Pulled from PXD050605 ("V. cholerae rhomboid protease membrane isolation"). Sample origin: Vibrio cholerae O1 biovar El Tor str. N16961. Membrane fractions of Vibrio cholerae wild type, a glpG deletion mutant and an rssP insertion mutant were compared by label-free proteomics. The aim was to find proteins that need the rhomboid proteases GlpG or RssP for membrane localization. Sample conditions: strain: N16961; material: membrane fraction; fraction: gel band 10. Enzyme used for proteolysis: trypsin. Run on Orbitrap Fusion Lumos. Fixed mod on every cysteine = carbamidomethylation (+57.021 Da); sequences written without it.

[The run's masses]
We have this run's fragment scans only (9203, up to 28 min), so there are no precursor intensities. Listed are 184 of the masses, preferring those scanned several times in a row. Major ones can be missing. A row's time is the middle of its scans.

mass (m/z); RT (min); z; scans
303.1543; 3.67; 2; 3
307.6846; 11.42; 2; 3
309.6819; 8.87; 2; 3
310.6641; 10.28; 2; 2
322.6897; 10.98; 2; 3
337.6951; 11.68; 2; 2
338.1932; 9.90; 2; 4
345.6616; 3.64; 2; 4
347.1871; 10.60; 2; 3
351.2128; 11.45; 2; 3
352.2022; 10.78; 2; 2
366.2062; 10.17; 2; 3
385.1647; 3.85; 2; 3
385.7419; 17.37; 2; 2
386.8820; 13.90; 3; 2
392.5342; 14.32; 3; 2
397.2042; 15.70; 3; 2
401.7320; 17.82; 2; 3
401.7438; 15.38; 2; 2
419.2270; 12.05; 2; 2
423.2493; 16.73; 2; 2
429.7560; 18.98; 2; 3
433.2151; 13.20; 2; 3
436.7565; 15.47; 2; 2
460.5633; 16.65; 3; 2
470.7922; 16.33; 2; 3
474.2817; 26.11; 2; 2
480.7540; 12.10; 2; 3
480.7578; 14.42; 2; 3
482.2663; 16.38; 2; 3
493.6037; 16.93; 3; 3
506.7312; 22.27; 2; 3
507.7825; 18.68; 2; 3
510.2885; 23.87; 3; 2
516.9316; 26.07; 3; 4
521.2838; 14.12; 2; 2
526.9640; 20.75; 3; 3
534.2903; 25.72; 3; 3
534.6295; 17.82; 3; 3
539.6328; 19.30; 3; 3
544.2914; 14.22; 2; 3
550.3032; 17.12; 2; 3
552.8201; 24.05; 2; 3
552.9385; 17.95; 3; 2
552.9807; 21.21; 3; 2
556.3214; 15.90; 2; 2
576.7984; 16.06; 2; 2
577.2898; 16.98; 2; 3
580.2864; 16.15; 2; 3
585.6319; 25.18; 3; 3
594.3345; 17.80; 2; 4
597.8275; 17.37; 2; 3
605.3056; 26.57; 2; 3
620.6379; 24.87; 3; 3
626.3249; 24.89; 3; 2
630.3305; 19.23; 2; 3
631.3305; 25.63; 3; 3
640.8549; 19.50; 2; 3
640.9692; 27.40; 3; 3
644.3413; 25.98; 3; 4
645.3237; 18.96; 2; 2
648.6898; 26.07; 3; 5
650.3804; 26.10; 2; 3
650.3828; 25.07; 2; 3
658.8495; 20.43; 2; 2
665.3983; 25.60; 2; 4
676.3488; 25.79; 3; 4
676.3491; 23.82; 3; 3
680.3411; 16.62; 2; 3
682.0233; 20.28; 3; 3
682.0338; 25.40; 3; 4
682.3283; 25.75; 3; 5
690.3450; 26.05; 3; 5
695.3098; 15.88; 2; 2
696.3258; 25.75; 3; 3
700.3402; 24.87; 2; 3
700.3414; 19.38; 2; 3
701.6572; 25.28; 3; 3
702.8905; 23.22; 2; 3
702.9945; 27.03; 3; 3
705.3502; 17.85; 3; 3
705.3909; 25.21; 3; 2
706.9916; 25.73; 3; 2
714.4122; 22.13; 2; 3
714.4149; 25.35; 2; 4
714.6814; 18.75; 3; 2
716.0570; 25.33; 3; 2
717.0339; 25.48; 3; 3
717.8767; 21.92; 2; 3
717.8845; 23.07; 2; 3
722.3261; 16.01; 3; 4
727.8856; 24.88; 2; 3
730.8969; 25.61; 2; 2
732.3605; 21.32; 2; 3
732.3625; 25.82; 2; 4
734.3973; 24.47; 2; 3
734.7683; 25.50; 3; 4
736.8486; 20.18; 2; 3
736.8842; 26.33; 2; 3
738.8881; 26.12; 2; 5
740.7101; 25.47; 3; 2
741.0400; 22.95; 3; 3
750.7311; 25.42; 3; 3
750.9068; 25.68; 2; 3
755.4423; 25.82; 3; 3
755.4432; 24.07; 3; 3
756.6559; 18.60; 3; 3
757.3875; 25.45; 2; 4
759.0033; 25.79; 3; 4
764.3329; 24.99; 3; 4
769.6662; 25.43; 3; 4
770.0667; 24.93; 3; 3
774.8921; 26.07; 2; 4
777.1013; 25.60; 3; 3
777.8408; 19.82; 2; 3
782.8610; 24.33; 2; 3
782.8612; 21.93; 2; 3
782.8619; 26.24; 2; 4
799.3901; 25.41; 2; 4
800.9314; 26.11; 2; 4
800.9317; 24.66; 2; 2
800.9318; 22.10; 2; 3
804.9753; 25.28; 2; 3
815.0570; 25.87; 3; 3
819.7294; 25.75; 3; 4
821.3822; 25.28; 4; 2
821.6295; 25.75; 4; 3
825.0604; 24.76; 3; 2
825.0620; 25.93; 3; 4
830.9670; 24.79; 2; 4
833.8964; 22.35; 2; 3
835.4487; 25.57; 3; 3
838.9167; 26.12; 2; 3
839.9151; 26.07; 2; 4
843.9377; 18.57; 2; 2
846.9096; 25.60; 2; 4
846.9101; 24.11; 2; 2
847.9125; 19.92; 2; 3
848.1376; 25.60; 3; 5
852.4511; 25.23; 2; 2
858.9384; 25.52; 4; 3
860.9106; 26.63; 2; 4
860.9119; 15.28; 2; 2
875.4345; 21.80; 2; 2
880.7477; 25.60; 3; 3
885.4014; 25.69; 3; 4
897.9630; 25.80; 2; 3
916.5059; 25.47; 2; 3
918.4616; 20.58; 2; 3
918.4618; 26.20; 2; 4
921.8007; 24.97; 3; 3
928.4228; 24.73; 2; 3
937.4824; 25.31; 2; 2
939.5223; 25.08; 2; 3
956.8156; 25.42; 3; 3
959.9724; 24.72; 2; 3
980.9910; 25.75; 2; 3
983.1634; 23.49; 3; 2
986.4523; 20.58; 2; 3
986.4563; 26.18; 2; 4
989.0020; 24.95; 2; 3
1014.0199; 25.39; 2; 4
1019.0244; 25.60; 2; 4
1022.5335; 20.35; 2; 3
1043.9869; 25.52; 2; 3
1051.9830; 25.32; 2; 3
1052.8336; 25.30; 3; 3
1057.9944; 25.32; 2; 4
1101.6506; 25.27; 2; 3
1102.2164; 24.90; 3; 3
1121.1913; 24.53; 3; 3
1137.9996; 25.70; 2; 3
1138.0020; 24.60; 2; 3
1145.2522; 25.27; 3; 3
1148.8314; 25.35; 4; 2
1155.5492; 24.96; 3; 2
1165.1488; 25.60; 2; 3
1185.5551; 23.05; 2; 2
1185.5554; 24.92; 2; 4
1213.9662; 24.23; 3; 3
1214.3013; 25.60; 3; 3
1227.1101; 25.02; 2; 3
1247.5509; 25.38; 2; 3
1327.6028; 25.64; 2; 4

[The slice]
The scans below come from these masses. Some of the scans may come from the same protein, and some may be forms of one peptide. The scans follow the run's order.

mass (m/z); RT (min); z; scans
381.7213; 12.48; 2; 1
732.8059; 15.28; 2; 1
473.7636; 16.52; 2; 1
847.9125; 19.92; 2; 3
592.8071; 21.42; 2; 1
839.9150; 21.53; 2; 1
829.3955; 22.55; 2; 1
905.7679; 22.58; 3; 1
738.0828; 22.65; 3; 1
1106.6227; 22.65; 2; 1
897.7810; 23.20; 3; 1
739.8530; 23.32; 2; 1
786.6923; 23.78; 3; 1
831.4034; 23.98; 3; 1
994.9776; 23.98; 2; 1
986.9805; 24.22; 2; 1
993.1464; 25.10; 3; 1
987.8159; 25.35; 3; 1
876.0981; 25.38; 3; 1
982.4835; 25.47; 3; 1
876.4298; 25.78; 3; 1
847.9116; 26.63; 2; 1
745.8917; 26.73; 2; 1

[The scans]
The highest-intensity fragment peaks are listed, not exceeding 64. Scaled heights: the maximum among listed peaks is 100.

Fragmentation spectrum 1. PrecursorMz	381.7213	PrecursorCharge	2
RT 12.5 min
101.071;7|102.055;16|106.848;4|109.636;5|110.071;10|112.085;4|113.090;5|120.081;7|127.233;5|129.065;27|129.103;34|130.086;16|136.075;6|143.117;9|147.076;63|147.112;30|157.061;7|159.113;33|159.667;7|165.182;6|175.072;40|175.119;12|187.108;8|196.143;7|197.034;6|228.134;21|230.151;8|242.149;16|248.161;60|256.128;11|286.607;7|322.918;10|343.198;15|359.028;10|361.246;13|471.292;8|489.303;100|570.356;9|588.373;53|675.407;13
Hits: {"SSVGALTK": 0.99}
Interpreted peaks: 147.112 = y1+; 248.161 = y2+; 361.246 = y3+; 489.303 = y5+; 588.373 = y6+; 675.407 = y7+; 175.072 = b2+; 129.103 = y1-H2O+; 130.086 = y1-NH3+; 230.151 = y2-H2O+; 471.292 = y5-H2O+; 570.356 = y6-H2O+; 157.061 = b2-H2O+; 256.128 = b3-H2O+; 147.076 = a2+; 101.071 = internal-GA-CO; 129.065 = internal-GA; 159.113 = internal-SV-CO; 187.108 = internal-SV; 228.134 = internal-VGA; 242.149 = internal-GAL; 343.198 = internal-GALT

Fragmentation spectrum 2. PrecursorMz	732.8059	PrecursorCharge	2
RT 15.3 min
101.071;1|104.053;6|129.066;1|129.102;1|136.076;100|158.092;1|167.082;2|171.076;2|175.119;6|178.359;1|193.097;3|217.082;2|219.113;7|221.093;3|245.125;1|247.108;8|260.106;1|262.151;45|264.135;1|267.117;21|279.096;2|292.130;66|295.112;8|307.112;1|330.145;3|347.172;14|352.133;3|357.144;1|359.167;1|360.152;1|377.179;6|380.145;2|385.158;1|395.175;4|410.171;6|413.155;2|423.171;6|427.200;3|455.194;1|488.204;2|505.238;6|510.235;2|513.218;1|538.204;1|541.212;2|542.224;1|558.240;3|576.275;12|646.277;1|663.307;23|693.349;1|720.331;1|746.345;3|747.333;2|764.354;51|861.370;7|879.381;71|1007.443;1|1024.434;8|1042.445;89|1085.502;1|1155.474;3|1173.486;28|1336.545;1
Hits: {"AGYMYDTSAQDSR": 0.99}
Interpreted peaks: 175.119 = y1+; 262.151 = y2+; 377.179 = y3+; 505.238 = y4+; 576.275 = y5+; 663.307 = y6+; 764.354 = y7+; 879.381 = y8+; 1042.445 = y9+; 1173.486 = y10+; 1336.545 = y11+; 129.066 = b2+; 292.130 = b3+; 423.171 = b4+; 158.092 = y1-NH3+; 245.125 = y2-NH3+; 359.167 = y3-H2O+; 360.152 = y3-NH3+; 646.277 = y6-NH3+; 746.345 = y7-H2O+; 747.333 = y7-NH3+; 861.370 = y8-H2O+; 1024.434 = y9-H2O+; 513.218 = y9-NH3++; 1155.474 = y10-H2O+; 101.071 = a2+; 264.135 = a3+; 395.175 = a4+; 193.097 = internal-GY-CO; 217.082 = internal-DT; 221.093 = internal-GY; 267.117 = internal-YM-CO; 279.096 = internal-YD; 295.112 = internal-YM; 352.133 = internal-GYM; 380.145 = internal-YDT; 104.053 = imm M; 136.076 = imm Y

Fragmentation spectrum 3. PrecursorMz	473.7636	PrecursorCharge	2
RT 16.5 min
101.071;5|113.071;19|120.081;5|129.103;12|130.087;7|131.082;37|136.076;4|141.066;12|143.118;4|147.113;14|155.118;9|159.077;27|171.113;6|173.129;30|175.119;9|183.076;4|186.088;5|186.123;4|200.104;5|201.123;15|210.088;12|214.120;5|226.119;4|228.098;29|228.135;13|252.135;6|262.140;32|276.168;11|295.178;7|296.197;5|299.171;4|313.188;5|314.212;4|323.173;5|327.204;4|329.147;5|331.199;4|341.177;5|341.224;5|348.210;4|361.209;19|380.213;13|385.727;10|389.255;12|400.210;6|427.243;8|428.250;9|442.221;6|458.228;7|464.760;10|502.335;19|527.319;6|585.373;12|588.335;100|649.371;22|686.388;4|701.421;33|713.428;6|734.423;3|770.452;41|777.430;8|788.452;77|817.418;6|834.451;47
Hits: {"GTSLLNVDK": 0.99}
Interpreted peaks: 147.113 = y1+; 262.140 = y2+; 361.209 = y3+; 588.335 = y5+; 701.421 = y6+; 788.452 = y7+; 159.077 = b2+; 129.103 = y1-H2O+; 130.087 = y1-NH3+; 458.228 = y4-NH3+; 385.727 = y7-H2O++; 141.066 = b2-H2O+; 228.098 = b3-H2O+; 131.082 = a2+; 464.760 = prec-H2O++; 173.129 = internal-SL-CO; 186.123 = internal-NV-CO; 201.123 = internal-SL; 214.120 = internal-NV; 228.135 = internal-LN; 327.204 = internal-LNV; 329.147 = internal-NVD; 428.250 = internal-SLLN

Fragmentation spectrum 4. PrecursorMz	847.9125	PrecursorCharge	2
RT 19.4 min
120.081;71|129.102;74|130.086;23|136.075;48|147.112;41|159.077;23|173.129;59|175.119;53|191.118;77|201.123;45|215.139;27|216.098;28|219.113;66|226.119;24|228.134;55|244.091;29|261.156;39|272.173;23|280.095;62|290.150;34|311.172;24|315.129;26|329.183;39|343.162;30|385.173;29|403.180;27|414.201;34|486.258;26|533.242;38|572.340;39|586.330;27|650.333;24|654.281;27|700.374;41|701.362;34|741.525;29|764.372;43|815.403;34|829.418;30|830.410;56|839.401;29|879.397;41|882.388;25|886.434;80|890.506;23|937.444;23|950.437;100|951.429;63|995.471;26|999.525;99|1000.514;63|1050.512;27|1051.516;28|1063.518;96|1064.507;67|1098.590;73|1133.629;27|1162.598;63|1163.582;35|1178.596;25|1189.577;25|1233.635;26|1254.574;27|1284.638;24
Hits: {"AFAGDAVIADNAAVM(ox)SR": 0.99}
Interpreted peaks: 175.119 = y1+; 650.333 = y6+; 764.372 = y7+; 879.397 = y8+; 950.437 = y9+; 1063.518 = y10+; 1162.598 = y11+; 1233.635 = y12+; 219.113 = b2+; 290.150 = b3+; 533.242 = b6+; 586.330 = y6-CH4SO+; 700.374 = y7-CH4SO+; 815.403 = y8-CH4SO+; 886.434 = y9-CH4SO+; 999.525 = y10-CH4SO+; 1098.590 = y11-CH4SO+; 191.118 = a2+; 839.401 = prec-NH3++; 244.091 = internal-AGD; 315.129 = internal-AGDA; 343.162 = internal-GDAV; 414.201 = internal-IADN; 120.081 = imm F

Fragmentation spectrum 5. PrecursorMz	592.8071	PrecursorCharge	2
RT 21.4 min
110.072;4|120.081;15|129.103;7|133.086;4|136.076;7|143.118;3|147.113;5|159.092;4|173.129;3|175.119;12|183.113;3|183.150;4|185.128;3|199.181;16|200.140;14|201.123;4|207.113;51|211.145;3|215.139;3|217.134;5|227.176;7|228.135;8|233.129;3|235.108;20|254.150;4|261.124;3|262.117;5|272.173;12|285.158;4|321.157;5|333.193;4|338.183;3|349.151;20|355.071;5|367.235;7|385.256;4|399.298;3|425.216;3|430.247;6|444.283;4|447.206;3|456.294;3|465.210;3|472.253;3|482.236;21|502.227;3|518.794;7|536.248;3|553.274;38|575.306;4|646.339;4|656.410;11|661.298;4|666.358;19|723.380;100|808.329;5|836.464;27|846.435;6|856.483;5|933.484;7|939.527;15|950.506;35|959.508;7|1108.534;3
Hits: {"SFNLGLAGSYR": 0.99}
Interpreted peaks: 175.119 = y1+; 338.183 = y2+; 425.216 = y3+; 482.236 = y4+; 553.274 = y5+; 666.358 = y6+; 723.380 = y7+; 836.464 = y8+; 950.506 = y9+; 235.108 = b2+; 349.151 = b3+; 465.210 = y4-NH3+; 536.248 = y5-NH3+; 933.484 = y9-NH3+; 502.227 = b5-NH3+; 207.113 = a2+; 321.157 = a3+; 185.128 = internal-LA; 200.140 = internal-NL-CO; 228.135 = internal-NL; 262.117 = internal-FN; 285.158 = internal-NLG; 120.081 = imm F; 136.076 = imm Y

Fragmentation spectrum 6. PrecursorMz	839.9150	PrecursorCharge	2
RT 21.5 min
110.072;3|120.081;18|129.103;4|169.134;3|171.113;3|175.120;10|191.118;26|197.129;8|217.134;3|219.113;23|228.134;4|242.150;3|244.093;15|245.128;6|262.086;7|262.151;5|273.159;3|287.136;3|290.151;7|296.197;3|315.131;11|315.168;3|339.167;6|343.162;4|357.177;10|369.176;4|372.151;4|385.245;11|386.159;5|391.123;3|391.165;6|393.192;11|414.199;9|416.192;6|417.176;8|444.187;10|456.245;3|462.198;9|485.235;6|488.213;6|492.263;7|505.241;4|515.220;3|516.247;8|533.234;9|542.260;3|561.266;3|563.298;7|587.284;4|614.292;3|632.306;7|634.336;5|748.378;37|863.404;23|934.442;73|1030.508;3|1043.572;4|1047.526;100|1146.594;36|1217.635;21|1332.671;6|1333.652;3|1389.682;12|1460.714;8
Compared with scan 4, the neutral mass is about 16.00 Da lighter. Recurring here: scan 4's b2+, b3+, b6+ and y1+. Moved by the same mass: scan 4's y6+ to 634.336, y7+ to 748.378, y8+ to 863.404, y9+ to 934.442, y10+ to 1047.526.
Hits: {"AFAGDAVIADNAAVMSR": 0.99}
Interpreted peaks: 175.120 = y1+; 262.151 = y2+; 393.192 = y3+; 492.263 = y4+; 563.298 = y5+; 634.336 = y6+; 748.378 = y7+; 863.404 = y8+; 934.442 = y9+; 1047.526 = y10+; 1146.594 = y11+; 1217.635 = y12+; 1332.671 = y13+; 1389.682 = y14+; 1460.714 = y15+; 219.113 = b2+; 290.151 = b3+; 462.198 = b5+; 533.234 = b6+; 632.306 = b7+; 245.128 = y2-NH3+; 1030.508 = y10-NH3+; 444.187 = b5-H2O+; 515.220 = b6-H2O+; 614.292 = b7-H2O+; 191.118 = a2+; 505.241 = a6+; 171.113 = internal-AV; 242.150 = internal-AAV; 244.093 = internal-AGD; 315.131 = internal-AGDA; 343.162 = internal-GDAV; 372.151 = internal-ADNA; 391.165 = internal-FAGD; 414.199 = internal-IADN; 120.081 = imm F

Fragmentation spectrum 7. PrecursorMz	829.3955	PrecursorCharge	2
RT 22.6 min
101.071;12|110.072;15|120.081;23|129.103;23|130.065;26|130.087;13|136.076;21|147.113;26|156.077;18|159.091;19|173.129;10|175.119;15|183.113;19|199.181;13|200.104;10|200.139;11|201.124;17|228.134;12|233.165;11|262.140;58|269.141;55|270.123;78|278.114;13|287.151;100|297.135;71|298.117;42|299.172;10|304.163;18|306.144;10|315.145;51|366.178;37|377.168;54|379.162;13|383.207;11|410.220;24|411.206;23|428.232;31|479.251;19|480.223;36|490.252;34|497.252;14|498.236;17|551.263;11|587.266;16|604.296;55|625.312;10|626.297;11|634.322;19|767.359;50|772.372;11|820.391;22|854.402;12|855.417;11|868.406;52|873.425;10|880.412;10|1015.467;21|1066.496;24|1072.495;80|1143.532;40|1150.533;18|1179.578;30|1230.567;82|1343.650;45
Hits: {"QWLSAGFTYNIDDK": 0.99}
Interpreted peaks: 147.113 = y1+; 262.140 = y2+; 377.168 = y3+; 490.252 = y4+; 604.296 = y5+; 767.359 = y6+; 868.406 = y7+; 1015.467 = y8+; 1072.495 = y9+; 1143.532 = y10+; 1230.567 = y11+; 1343.650 = y12+; 315.145 = b2+; 428.232 = b3+; 129.103 = y1-H2O+; 130.087 = y1-NH3+; 587.266 = y5-NH3+; 297.135 = b2-H2O+; 298.117 = b2-NH3+; 410.220 = b3-H2O+; 411.206 = b3-NH3+; 497.252 = b4-H2O+; 498.236 = b4-NH3+; 625.312 = b6-H2O+; 626.297 = b6-NH3+; 772.372 = b7-H2O+; 873.425 = b8-H2O+; 1150.533 = b10-H2O+; 101.071 = a1+; 287.151 = a2+; 820.391 = prec-H2O++; 173.129 = internal-LS-CO; 183.113 = internal-LS-H2O; 200.139 = internal-NI-CO; 201.124 = internal-LS; 228.134 = internal-NI; 278.114 = internal-YN; 306.144 = internal-GFT; 379.162 = internal-TYN; 120.081 = imm F; 136.076 = imm Y; 159.091 = imm W

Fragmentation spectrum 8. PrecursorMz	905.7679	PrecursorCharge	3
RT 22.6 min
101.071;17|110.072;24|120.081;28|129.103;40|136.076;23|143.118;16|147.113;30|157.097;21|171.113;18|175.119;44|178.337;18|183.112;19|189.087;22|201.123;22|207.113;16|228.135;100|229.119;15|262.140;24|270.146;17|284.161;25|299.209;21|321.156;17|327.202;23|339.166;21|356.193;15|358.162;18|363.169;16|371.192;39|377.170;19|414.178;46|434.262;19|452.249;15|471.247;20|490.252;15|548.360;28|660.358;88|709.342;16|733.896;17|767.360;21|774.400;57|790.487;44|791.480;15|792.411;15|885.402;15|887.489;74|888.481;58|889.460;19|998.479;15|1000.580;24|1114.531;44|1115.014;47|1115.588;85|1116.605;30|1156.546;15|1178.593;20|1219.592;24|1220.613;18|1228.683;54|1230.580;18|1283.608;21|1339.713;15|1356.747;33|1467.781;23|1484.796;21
Compared with scan 7, this peptide measures about 1057.51 Da heavier. Recurring here: scan 7's y1+, y2+, y3+, y4+, y6+ and y11+.
Hits: {"TSISVPDSDRQWLSAGFTYNIDDK": 0.90}
Interpreted peaks: 147.113 = y1+; 262.140 = y2+; 377.170 = y3+; 490.252 = y4+; 767.360 = y6+; 1230.580 = y11+; 1114.531 = y19++; 189.087 = b2+; 129.103 = y1-H2O+; 284.161 = b3-H2O+; 371.192 = b4-H2O+; 101.071 = imm Q; 120.081 = imm F; 136.076 = imm Y
Probable co-eluting peptide: GVAVQQLDILNPESSLK (2+), giving 157.097 = b2+; 228.135 = b3+; 327.202 = b4+; 434.262 = y4+; 660.358 = y6+; 774.400 = y7+; 887.489 = y8+; 1228.683 = y11+; 1356.747 = y12+; 1484.796 = y13+

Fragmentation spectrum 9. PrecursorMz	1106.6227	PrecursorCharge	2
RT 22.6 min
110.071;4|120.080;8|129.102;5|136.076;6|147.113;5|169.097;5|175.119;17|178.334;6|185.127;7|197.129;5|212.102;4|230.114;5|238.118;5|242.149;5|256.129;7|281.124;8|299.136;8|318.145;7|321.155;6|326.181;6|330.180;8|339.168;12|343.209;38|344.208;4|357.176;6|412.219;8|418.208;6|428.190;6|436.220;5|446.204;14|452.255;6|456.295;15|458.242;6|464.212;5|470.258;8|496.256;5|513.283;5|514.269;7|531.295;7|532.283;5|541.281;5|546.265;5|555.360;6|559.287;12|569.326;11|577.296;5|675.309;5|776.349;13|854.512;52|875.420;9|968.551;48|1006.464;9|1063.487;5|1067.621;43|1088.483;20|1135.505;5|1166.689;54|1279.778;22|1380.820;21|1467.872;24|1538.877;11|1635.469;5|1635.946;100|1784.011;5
Hits: {"IAGTSFPASTIVVNPTTVIPAR": 0.99}
Interpreted peaks: 175.119 = y1+; 343.209 = y3+; 456.295 = y4+; 555.360 = y5+; 854.512 = y8+; 968.551 = y9+; 1067.621 = y10+; 1166.689 = y11+; 1279.778 = y12+; 1380.820 = y13+; 1467.872 = y14+; 1538.877 = y15+; 1635.946 = y16+; 185.127 = b2+; 242.149 = b3+; 577.296 = b6+; 326.181 = y3-NH3+; 412.219 = b5-H2O+; 559.287 = b6-H2O+; 169.097 = internal-PA; 212.102 = internal-NP; 230.114 = internal-AGT; 238.118 = internal-PAS-H2O; 256.129 = internal-PAS; 357.176 = internal-PAST; 470.258 = internal-PASTI; 569.326 = internal-PASTIV; 120.080 = imm F
Probable co-eluting peptide: EYTSMANPASVYCVEQGGQLEMVTENEQR (3+), giving 546.265 = y4+; 675.309 = y5+; 776.349 = y6+; 875.420 = y7+; 1006.464 = y8+; 1135.505 = y9+

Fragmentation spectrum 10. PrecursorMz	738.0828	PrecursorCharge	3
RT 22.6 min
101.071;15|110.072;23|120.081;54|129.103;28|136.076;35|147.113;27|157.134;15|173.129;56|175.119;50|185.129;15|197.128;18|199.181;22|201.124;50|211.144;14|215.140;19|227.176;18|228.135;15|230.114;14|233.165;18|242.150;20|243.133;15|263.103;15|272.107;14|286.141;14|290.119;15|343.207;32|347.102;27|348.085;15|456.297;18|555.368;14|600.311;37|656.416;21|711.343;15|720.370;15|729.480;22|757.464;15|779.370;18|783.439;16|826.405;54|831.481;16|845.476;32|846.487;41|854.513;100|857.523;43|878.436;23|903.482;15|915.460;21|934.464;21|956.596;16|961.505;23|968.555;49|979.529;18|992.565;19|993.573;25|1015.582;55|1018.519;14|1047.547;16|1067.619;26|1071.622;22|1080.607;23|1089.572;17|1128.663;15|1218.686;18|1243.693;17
Same neutral mass as scan 9, in a different charge state and at about the same time. The peaks in common include that scan's b3+, y1+, y3+, y4+, y5+, y8+, y9+ and y10+.
Hits: {"IAGTSFPASTIVVNPTTVIPAR": 0.99}
Interpreted peaks: 175.119 = y1+; 343.207 = y3+; 456.297 = y4+; 555.368 = y5+; 656.416 = y6+; 757.464 = y7+; 854.513 = y8+; 968.555 = y9+; 1067.619 = y10+; 185.129 = b2+; 242.150 = b3+; 915.460 = b10-H2O+; 157.134 = a2+; 230.114 = internal-AGT; 120.081 = imm F
Probable co-eluting peptide: CADLGLDTVIIER (2+), giving 347.102 = b3+; 845.476 = y7+; 1015.582 = y9+; 1128.663 = y10+; 1243.693 = y11+

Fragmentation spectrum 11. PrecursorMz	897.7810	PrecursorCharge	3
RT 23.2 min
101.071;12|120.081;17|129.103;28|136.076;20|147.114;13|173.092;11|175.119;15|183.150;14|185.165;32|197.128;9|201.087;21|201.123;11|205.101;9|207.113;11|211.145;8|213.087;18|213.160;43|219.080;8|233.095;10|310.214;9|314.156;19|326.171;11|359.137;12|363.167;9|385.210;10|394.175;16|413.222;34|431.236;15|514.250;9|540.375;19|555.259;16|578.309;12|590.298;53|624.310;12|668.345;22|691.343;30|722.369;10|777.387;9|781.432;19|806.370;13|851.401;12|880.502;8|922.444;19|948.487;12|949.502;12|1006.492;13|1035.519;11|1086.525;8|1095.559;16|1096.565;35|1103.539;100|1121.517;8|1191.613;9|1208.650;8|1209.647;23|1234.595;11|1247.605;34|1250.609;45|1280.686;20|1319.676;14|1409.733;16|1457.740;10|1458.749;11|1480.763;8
Hits: {"AKDDYGQEITLPLPDIAEFSGFHK": 0.90}
Interpreted peaks: 147.114 = y1+; 431.236 = y3+; 722.369 = y6+; 851.401 = y7+; 922.444 = y8+; 1035.519 = y9+; 1247.605 = y11+; 624.310 = y11++; 1457.740 = y13+; 1121.517 = b10+; 1234.595 = b11+; 129.103 = y1-H2O+; 948.487 = y17-H2O++; 101.071 = imm Q; 120.081 = imm F; 136.076 = imm Y; 1458.749 = y13+ isotope

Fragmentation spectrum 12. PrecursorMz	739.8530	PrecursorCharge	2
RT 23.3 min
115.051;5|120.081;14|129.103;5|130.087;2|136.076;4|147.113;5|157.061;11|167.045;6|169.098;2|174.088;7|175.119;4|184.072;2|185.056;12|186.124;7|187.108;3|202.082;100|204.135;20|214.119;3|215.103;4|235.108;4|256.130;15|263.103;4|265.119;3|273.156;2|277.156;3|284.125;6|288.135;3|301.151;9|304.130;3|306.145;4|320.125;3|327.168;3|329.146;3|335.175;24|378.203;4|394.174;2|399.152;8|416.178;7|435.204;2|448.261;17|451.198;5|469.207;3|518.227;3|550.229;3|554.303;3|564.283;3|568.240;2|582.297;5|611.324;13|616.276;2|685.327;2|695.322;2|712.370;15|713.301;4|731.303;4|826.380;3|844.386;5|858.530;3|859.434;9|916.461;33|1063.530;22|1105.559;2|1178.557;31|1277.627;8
Hits: {"SNVDFGFTYLMGK": 0.99}
Interpreted peaks: 147.113 = y1+; 204.135 = y2+; 335.175 = y3+; 448.261 = y4+; 611.324 = y5+; 712.370 = y6+; 859.434 = y7+; 916.461 = y8+; 1063.530 = y9+; 1178.557 = y10+; 1277.627 = y11+; 202.082 = b2+; 301.151 = b3+; 416.178 = b4+; 129.103 = y1-H2O+; 130.087 = y1-NH3+; 186.124 = y2-H2O+; 187.108 = y2-NH3+; 184.072 = b2-H2O+; 185.056 = b2-NH3+; 284.125 = b3-NH3+; 399.152 = b4-NH3+; 174.088 = a2+; 273.156 = a3+; 214.119 = internal-NV; 215.103 = internal-VD; 235.108 = internal-DF-CO; 263.103 = internal-DF; 265.119 = internal-TY; 277.156 = internal-YL; 288.135 = internal-GFT-H2O; 306.145 = internal-GFT; 320.125 = internal-DFG; 329.146 = internal-NVD; 378.203 = internal-TYL; 469.207 = internal-GFTY; 120.081 = imm F; 136.076 = imm Y

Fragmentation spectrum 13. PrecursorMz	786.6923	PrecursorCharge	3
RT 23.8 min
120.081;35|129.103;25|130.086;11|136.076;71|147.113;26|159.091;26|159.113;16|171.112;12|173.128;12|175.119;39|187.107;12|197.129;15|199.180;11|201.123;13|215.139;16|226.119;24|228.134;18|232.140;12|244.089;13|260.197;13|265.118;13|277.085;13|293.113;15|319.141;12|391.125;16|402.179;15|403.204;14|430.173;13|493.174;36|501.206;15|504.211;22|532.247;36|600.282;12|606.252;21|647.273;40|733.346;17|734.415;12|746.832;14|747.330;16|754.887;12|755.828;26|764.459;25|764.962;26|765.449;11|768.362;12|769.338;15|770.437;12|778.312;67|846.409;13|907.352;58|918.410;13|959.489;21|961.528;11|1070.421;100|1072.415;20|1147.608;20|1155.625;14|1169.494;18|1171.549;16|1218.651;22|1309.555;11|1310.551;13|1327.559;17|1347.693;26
Hits: {"ADGWAVGFNLGTVYEMDENNR": 0.90}
Interpreted peaks: 175.119 = y1+; 403.204 = y3+; 532.247 = y4+; 647.273 = y5+; 778.312 = y6+; 907.352 = y7+; 1070.421 = y8+; 1169.494 = y9+; 1327.559 = y11+; 244.089 = b3+; 430.173 = b4+; 501.206 = b5+; 600.282 = b6+; 918.410 = b9+; 1309.555 = y11-H2O+; 769.338 = y13-NH3++; 1171.549 = b12-H2O+; 402.179 = a4+; 171.112 = internal-AV; 173.128 = internal-TV-CO; 201.123 = internal-TV; 228.134 = internal-NL; 265.118 = internal-YE-CO; 293.113 = internal-YE; 319.141 = internal-GFN; 120.081 = imm F; 136.076 = imm Y; 159.091 = imm W; 1310.551 = y11-H2O+ isotope

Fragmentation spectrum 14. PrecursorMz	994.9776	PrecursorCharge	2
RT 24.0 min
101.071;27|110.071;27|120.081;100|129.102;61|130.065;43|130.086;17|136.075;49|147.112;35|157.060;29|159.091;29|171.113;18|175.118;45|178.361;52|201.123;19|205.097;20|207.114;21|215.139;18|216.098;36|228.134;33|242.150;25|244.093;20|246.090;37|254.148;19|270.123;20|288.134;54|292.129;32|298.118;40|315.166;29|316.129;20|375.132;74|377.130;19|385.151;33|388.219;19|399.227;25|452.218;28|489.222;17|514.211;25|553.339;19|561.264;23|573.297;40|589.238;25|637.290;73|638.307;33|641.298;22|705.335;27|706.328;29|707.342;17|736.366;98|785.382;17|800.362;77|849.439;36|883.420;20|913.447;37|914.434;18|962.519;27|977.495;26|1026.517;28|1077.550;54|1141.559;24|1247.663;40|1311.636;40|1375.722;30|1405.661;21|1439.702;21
Hits: {"EWSFGAGLDLIYGQGTM(ox)K": 0.99}
Interpreted peaks: 147.112 = y1+; 452.218 = y4+; 637.290 = y6+; 800.362 = y7+; 913.447 = y8+; 1026.517 = y9+; 1141.559 = y10+; 1311.636 = y12+; 1439.702 = y14+; 316.129 = b2+; 129.102 = y1-H2O+; 130.086 = y1-NH3+; 388.219 = y4-CH4SO+; 573.297 = y6-CH4SO+; 736.366 = y7-CH4SO+; 849.439 = y8-CH4SO+; 1077.550 = y10-CH4SO+; 1247.663 = y12-CH4SO+; 1375.722 = y14-CH4SO+; 785.382 = y15-NH3++; 298.118 = b2-H2O+; 385.151 = b3-H2O+; 589.238 = b5-H2O+; 288.134 = a2+; 242.150 = internal-AGL; 292.129 = internal-SFG; 101.071 = imm Q; 120.081 = imm F; 136.075 = imm Y; 159.091 = imm W

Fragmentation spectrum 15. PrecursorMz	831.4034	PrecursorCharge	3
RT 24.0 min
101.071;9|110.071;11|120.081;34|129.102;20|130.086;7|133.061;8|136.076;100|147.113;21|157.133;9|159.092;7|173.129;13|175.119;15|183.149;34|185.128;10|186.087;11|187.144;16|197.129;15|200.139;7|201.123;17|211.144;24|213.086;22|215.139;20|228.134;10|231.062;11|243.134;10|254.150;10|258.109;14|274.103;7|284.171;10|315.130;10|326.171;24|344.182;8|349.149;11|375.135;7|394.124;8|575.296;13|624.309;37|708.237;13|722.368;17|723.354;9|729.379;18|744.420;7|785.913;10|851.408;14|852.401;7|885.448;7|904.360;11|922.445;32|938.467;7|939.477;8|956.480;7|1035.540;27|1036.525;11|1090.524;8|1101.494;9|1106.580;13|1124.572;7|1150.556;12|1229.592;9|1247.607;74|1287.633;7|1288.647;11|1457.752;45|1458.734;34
Compared with scan 11, this peptide measures about 199.13 Da lighter. Recurring here: scan 11's y1+, y6+, y7+, y8+, y9+, y11+, y11++ and y13+.
Hits: {"DDYGQEITLPLPDIAEFSGFHK": 0.99}
Interpreted peaks: 147.113 = y1+; 284.171 = y2+; 575.296 = y5+; 722.368 = y6+; 851.408 = y7+; 922.445 = y8+; 1035.540 = y9+; 1150.556 = y10+; 1247.607 = y11+; 624.309 = y11++; 1457.752 = y13+; 729.379 = y13++; 785.913 = y14++; 231.062 = b2+; 394.124 = b3+; 129.102 = y1-H2O+; 130.086 = y1-NH3+; 1229.592 = y11-H2O+; 904.360 = b8-H2O+; 157.133 = internal-IA-CO; 183.149 = internal-LP-CO; 185.128 = internal-IA; 186.087 = internal-GQ; 187.144 = internal-IT-CO; 197.129 = internal-IT-H2O; 211.144 = internal-LP; 213.086 = internal-PD; 215.139 = internal-IT; 243.134 = internal-EI; 258.109 = internal-QE; 315.130 = internal-GQE; 326.171 = internal-LPD; 344.182 = internal-EIT; 349.149 = internal-YGQ; 101.071 = imm Q; 110.071 = imm H; 120.081 = imm F; 136.076 = imm Y

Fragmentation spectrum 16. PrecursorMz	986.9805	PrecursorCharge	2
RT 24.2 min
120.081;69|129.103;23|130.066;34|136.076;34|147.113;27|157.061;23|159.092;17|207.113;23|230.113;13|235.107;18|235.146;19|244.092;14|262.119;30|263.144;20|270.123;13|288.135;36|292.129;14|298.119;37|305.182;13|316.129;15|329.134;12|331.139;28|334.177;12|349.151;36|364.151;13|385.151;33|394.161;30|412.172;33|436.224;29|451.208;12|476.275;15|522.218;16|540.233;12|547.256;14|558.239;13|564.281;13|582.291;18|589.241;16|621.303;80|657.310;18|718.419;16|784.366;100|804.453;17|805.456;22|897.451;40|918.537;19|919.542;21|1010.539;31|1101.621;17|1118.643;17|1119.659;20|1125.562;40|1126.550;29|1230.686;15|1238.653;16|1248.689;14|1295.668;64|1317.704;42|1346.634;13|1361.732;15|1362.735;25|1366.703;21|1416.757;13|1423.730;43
Compared with scan 14, this peptide measures about 15.99 Da lighter. Recurring here: that scan's b2+ and y1+. Moved by the same mass: scan 14's y4+ to 436.224, y6+ to 621.303, y7+ to 784.366, y8+ to 897.451, y9+ to 1010.539.
Hits: {"EWSFGAGLDLIYGQGTMK": 0.99}
Interpreted peaks: 147.113 = y1+; 436.224 = y4+; 564.281 = y5+; 621.303 = y6+; 784.366 = y7+; 897.451 = y8+; 1010.539 = y9+; 1125.562 = y10+; 1238.653 = y11+; 1295.668 = y12+; 1366.703 = y13+; 1423.730 = y14+; 316.129 = b2+; 129.103 = y1-H2O+; 547.256 = y5-NH3+; 298.119 = b2-H2O+; 385.151 = b3-H2O+; 589.241 = b5-H2O+; 288.135 = a2+; 207.113 = internal-SF-CO; 235.107 = internal-SF; 292.129 = internal-SFG; 334.177 = internal-IYG; 349.151 = internal-YGQ; 120.081 = imm F; 136.076 = imm Y; 159.092 = imm W

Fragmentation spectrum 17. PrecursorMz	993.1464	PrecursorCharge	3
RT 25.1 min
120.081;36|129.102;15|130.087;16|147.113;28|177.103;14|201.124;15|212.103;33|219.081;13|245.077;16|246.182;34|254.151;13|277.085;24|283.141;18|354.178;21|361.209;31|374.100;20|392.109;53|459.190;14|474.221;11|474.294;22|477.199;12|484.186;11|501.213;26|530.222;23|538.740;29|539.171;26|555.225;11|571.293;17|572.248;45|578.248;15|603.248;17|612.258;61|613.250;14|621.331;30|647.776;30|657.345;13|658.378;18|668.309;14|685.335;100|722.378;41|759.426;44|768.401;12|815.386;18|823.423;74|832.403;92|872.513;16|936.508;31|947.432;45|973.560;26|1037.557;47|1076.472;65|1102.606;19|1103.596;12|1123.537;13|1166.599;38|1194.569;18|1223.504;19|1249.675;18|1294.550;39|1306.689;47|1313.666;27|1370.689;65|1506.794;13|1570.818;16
Hits: {"NPAAM(ox)ALFDEMSLSLGFETITTM(ox)IDVK": 0.99}
Interpreted peaks: 147.113 = y1+; 246.182 = y2+; 361.209 = y3+; 474.294 = y4+; 621.331 = y5+; 722.378 = y6+; 823.423 = y7+; 936.508 = y8+; 1037.557 = y9+; 1166.599 = y10+; 1313.666 = y11+; 657.345 = y11++; 1370.689 = y12+; 1570.818 = y14+; 212.103 = b2+; 283.141 = b3+; 354.178 = b4+; 501.213 = b5+; 572.248 = b6+; 685.335 = b7+; 832.403 = b8+; 947.432 = b9+; 1076.472 = b10+; 1294.550 = b12+; 129.102 = y1-H2O+; 130.087 = y1-NH3+; 658.378 = y6-CH4SO+; 759.426 = y7-CH4SO+; 872.513 = y8-CH4SO+; 973.560 = y9-CH4SO+; 1102.606 = y10-CH4SO+; 1249.675 = y11-CH4SO+; 1306.689 = y12-CH4SO+; 484.186 = b5-NH3+; 555.225 = b6-NH3+; 668.309 = b7-NH3+; 768.401 = b8-CH4SO+; 201.124 = internal-SL; 219.081 = internal-AM(ox); 245.077 = internal-DE; 477.199 = internal-TM(ox)ID; 571.293 = internal-PAAM(ox)AL; 120.081 = imm F

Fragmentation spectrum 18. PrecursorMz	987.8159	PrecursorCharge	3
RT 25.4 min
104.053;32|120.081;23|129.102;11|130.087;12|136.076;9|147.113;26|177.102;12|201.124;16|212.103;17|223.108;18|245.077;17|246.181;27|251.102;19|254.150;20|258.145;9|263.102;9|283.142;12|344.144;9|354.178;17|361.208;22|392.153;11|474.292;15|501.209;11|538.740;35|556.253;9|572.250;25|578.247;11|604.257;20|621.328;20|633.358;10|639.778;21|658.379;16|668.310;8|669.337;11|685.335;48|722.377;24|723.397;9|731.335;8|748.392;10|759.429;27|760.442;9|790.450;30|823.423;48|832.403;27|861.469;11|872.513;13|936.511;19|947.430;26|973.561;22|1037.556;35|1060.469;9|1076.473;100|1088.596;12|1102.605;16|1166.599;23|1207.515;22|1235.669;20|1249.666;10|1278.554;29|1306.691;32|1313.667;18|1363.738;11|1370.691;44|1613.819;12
Hits: {"NPAAM(ox)ALFDEMALSLGFETITTM(ox)IDVK": 0.95}
Interpreted peaks: 147.113 = y1+; 246.181 = y2+; 361.208 = y3+; 474.292 = y4+; 621.328 = y5+; 722.377 = y6+; 823.423 = y7+; 936.511 = y8+; 1037.556 = y9+; 1166.599 = y10+; 1313.667 = y11+; 1370.691 = y12+; 212.103 = b2+; 283.142 = b3+; 354.178 = b4+; 501.209 = b5+; 572.250 = b6+; 685.335 = b7+; 832.403 = b8+; 947.430 = b9+; 1076.473 = b10+; 1207.515 = b11+; 1278.554 = b12+; 129.102 = y1-H2O+; 130.087 = y1-NH3+; 658.379 = y6-CH4SO+; 759.429 = y7-CH4SO+; 872.513 = y8-CH4SO+; 973.561 = y9-CH4SO+; 1102.605 = y10-CH4SO+; 1249.666 = y11-CH4SO+; 1306.691 = y12-CH4SO+; 668.310 = b7-NH3+; 201.124 = internal-LS; 245.077 = internal-DE; 258.145 = internal-SLG; 263.102 = internal-FD; 104.053 = imm M; 120.081 = imm F

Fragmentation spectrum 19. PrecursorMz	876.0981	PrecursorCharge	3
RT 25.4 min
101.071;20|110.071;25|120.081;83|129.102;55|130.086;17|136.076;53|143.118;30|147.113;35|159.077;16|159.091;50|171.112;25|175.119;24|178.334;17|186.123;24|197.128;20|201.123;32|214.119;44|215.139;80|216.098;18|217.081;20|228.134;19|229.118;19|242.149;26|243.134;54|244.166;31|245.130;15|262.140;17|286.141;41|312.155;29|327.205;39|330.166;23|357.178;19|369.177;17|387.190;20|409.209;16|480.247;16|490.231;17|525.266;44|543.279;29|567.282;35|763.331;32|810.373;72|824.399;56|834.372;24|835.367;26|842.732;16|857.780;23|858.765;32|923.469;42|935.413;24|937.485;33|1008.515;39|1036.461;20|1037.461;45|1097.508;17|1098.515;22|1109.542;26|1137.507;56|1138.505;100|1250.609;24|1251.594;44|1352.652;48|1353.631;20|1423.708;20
Hits: {"IENTQFAVHYSVQWIGWSAFDK": 0.99}
Interpreted peaks: 147.113 = y1+; 262.140 = y2+; 409.209 = y3+; 480.247 = y4+; 567.282 = y5+; 810.373 = y7+; 923.469 = y8+; 1109.542 = y9+; 1423.708 = y12+; 243.134 = b2+; 357.178 = b3+; 129.102 = y1-H2O+; 130.086 = y1-NH3+; 215.139 = a2+; 101.071 = imm Q; 110.071 = imm H; 120.081 = imm F; 136.076 = imm Y; 159.091 = imm W

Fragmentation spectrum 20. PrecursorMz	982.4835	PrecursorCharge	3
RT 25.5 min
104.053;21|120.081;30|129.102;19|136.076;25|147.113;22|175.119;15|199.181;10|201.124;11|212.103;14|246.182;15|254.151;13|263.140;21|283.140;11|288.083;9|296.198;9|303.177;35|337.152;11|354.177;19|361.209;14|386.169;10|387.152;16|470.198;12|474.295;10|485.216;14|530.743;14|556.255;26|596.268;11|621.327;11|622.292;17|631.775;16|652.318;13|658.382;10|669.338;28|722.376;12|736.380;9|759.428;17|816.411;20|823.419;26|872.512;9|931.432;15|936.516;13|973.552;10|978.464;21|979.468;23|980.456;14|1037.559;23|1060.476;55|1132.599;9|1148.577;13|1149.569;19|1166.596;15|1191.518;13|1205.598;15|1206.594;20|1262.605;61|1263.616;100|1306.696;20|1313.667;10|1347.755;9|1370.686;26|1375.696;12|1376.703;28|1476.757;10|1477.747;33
Against scan 18, the neutral mass is about 16.00 Da lighter. Shared peaks include scan 18's y5+, y6+, y7+, y8+, y9+, y10+, y11+ and y12+. Shifted by that mass: scan 18's b5+ to 485.216, b6+ to 556.255, b7+ to 669.338, b8+ to 816.411, b9+ to 931.432.
Hits: {"NPAAMALFDEMALSLGFETITTM(ox)IDVK": 0.99}
Interpreted peaks: 147.113 = y1+; 246.182 = y2+; 361.209 = y3+; 474.295 = y4+; 621.327 = y5+; 722.376 = y6+; 823.419 = y7+; 936.516 = y8+; 1037.559 = y9+; 1166.596 = y10+; 1313.667 = y11+; 1370.686 = y12+; 212.103 = b2+; 283.140 = b3+; 354.177 = b4+; 485.216 = b5+; 556.255 = b6+; 669.338 = b7+; 816.411 = b8+; 931.432 = b9+; 1060.476 = b10+; 1191.518 = b11+; 129.102 = y1-H2O+; 658.382 = y6-CH4SO+; 759.428 = y7-CH4SO+; 872.512 = y8-CH4SO+; 973.552 = y9-CH4SO+; 1148.577 = y10-H2O+; 1149.569 = y10-NH3+; 1306.696 = y12-CH4SO+; 337.152 = b4-NH3+; 652.318 = b7-NH3+; 201.124 = internal-LS; 104.053 = imm M; 120.081 = imm F
Probable co-eluting peptide: VNGDVTIGGGLGGEIGFDAGR (2+), giving 175.119 = y1+; 303.177 = y3+; 386.169 = b4+; 622.292 = y6+; 978.464 = y10+; 1205.598 = y13+; 1262.605 = y14+; 1375.696 = y15+

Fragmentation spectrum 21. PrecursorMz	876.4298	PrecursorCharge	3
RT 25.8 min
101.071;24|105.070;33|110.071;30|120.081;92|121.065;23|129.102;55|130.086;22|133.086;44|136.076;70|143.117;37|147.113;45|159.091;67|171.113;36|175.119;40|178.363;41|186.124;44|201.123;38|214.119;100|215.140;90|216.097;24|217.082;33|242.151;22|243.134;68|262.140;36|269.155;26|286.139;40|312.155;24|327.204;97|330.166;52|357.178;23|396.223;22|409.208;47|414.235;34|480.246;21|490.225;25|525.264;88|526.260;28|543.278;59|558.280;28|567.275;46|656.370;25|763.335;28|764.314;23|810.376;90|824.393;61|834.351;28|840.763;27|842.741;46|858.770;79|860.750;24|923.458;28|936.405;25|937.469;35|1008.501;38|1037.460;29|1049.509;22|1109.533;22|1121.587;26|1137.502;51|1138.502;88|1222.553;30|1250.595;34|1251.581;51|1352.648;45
Hits: {"IENTQFAVHYSVQWIGWSAFDK via the M+1 peak": 0.98}
Interpreted peaks: 147.113 = y1+; 262.140 = y2+; 409.208 = y3+; 480.246 = y4+; 567.275 = y5+; 810.376 = y7+; 923.458 = y8+; 1109.533 = y9+; 243.134 = b2+; 357.178 = b3+; 937.469 = b16++; 129.102 = y1-H2O+; 130.086 = y1-NH3+; 215.140 = a2+; 101.071 = imm Q; 110.071 = imm H; 120.081 = imm F; 136.076 = imm Y; 159.091 = imm W

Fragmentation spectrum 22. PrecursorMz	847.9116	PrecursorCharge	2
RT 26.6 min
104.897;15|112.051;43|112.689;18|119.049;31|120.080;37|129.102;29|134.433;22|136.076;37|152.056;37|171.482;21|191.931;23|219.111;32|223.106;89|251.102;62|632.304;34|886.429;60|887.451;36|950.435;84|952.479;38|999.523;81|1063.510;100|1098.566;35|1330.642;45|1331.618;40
The same precursor as scan 4, but 7 min later. Shared peaks include scan 4's b2+, y9+ and y10+.
Hits: {"AFAGDAVIADNAAVM(ox)SR": 0.60}
Interpreted peaks: 950.435 = y9+; 1063.510 = y10+; 219.111 = b2+; 632.304 = b7+; 999.523 = y10-CH4SO+; 1330.642 = y13-H2O+; 1331.618 = y13-NH3+; 120.080 = imm F

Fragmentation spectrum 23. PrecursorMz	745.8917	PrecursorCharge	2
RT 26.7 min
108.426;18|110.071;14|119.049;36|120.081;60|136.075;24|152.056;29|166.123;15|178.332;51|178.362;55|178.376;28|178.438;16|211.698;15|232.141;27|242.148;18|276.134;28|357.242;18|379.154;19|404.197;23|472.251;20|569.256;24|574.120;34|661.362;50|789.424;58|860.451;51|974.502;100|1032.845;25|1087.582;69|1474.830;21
Hits: {"AGFQLNAQSATGLGR": 0.99}
Interpreted peaks: 232.141 = y2+; 661.362 = y7+; 789.424 = y8+; 860.451 = y9+; 974.502 = y10+; 1087.582 = y11+; 276.134 = b3+; 404.197 = b4+; 242.148 = internal-QL; 120.081 = imm F

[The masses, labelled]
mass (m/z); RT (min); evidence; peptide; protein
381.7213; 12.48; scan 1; SSVGALTK; Long-chain fatty acid transport protein (Q9KT62)
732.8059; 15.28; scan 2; AGYMYDTSAQDSR; Long-chain fatty acid transport protein (Q9KT62)
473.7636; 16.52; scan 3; GTSLLNVDK; Long-chain fatty acid transport protein (Q9KT62)
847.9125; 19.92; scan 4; AFAGDAVIADNAAVM(ox)SR; Long-chain fatty acid transport protein (Q9KT62)
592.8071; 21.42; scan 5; SFNLGLAGSYR; Long-chain fatty acid transport protein (Q9KT62)
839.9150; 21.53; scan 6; AFAGDAVIADNAAVMSR; Long-chain fatty acid transport protein (Q9KT62)
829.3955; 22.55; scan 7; QWLSAGFTYNIDDK; Long-chain fatty acid transport protein (Q9KT62)
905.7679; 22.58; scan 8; TSISVPDSDRQWLSAGFTYNIDDK; Long-chain fatty acid transport protein (Q9KT62)
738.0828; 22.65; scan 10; IAGTSFPASTIVVNPTTVIPAR; Long-chain fatty acid transport protein (Q9KT62)
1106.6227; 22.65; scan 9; IAGTSFPASTIVVNPTTVIPAR; Long-chain fatty acid transport protein (Q9KT62)
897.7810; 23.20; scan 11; AKDDYGQEITLPLPDIAEFSGFHK; Long-chain fatty acid transport protein (Q9KT62)
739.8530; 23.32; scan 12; SNVDFGFTYLMGK; Long-chain fatty acid transport protein (Q9KT62)
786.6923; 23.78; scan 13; ADGWAVGFNLGTVYEMDENNR; Long-chain fatty acid transport protein (Q9KT62)
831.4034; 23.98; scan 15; DDYGQEITLPLPDIAEFSGFHK; Long-chain fatty acid transport protein (Q9KT62)
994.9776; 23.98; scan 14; EWSFGAGLDLIYGQGTM(ox)K; Long-chain fatty acid transport protein (Q9KT62)
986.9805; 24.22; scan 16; EWSFGAGLDLIYGQGTMK; Long-chain fatty acid transport protein (Q9KT62)
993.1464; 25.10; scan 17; NPAAM(ox)ALFDEMSLSLGFETITTM(ox)IDVK; a variant or close relative of Long-chain fatty acid transport protein (Q9KT62)
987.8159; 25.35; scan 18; NPAAM(ox)ALFDEMALSLGFETITTM(ox)IDVK; Long-chain fatty acid transport protein (Q9KT62)
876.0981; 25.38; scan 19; IENTQFAVHYSVQWIGWSAFDK; Long-chain fatty acid transport protein (Q9KT62)
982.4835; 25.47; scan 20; NPAAMALFDEMALSLGFETITTM(ox)IDVK; Long-chain fatty acid transport protein (Q9KT62)
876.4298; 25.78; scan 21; IENTQFAVHYSVQWIGWSAFDK via the M+1 peak; Long-chain fatty acid transport protein (Q9KT62)
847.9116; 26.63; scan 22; AFAGDAVIADNAAVM(ox)SR (uncertain); Long-chain fatty acid transport protein (Q9KT62), if the peptide is right
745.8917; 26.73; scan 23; AGFQLNAQSATGLGR; Long-chain fatty acid transport protein (Q9KT62)

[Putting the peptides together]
- Scans 1, 2, 3, 4, 5, 6, 7, 8, 9, 10, 11, 12, 13, 14, 15, 16, 17, 18, 19, 20, 21 and 23: 17 peptides of Long-chain fatty acid transport protein (VC_1043, Q9KT62) or of its close relatives. Scan 22 may belong here too.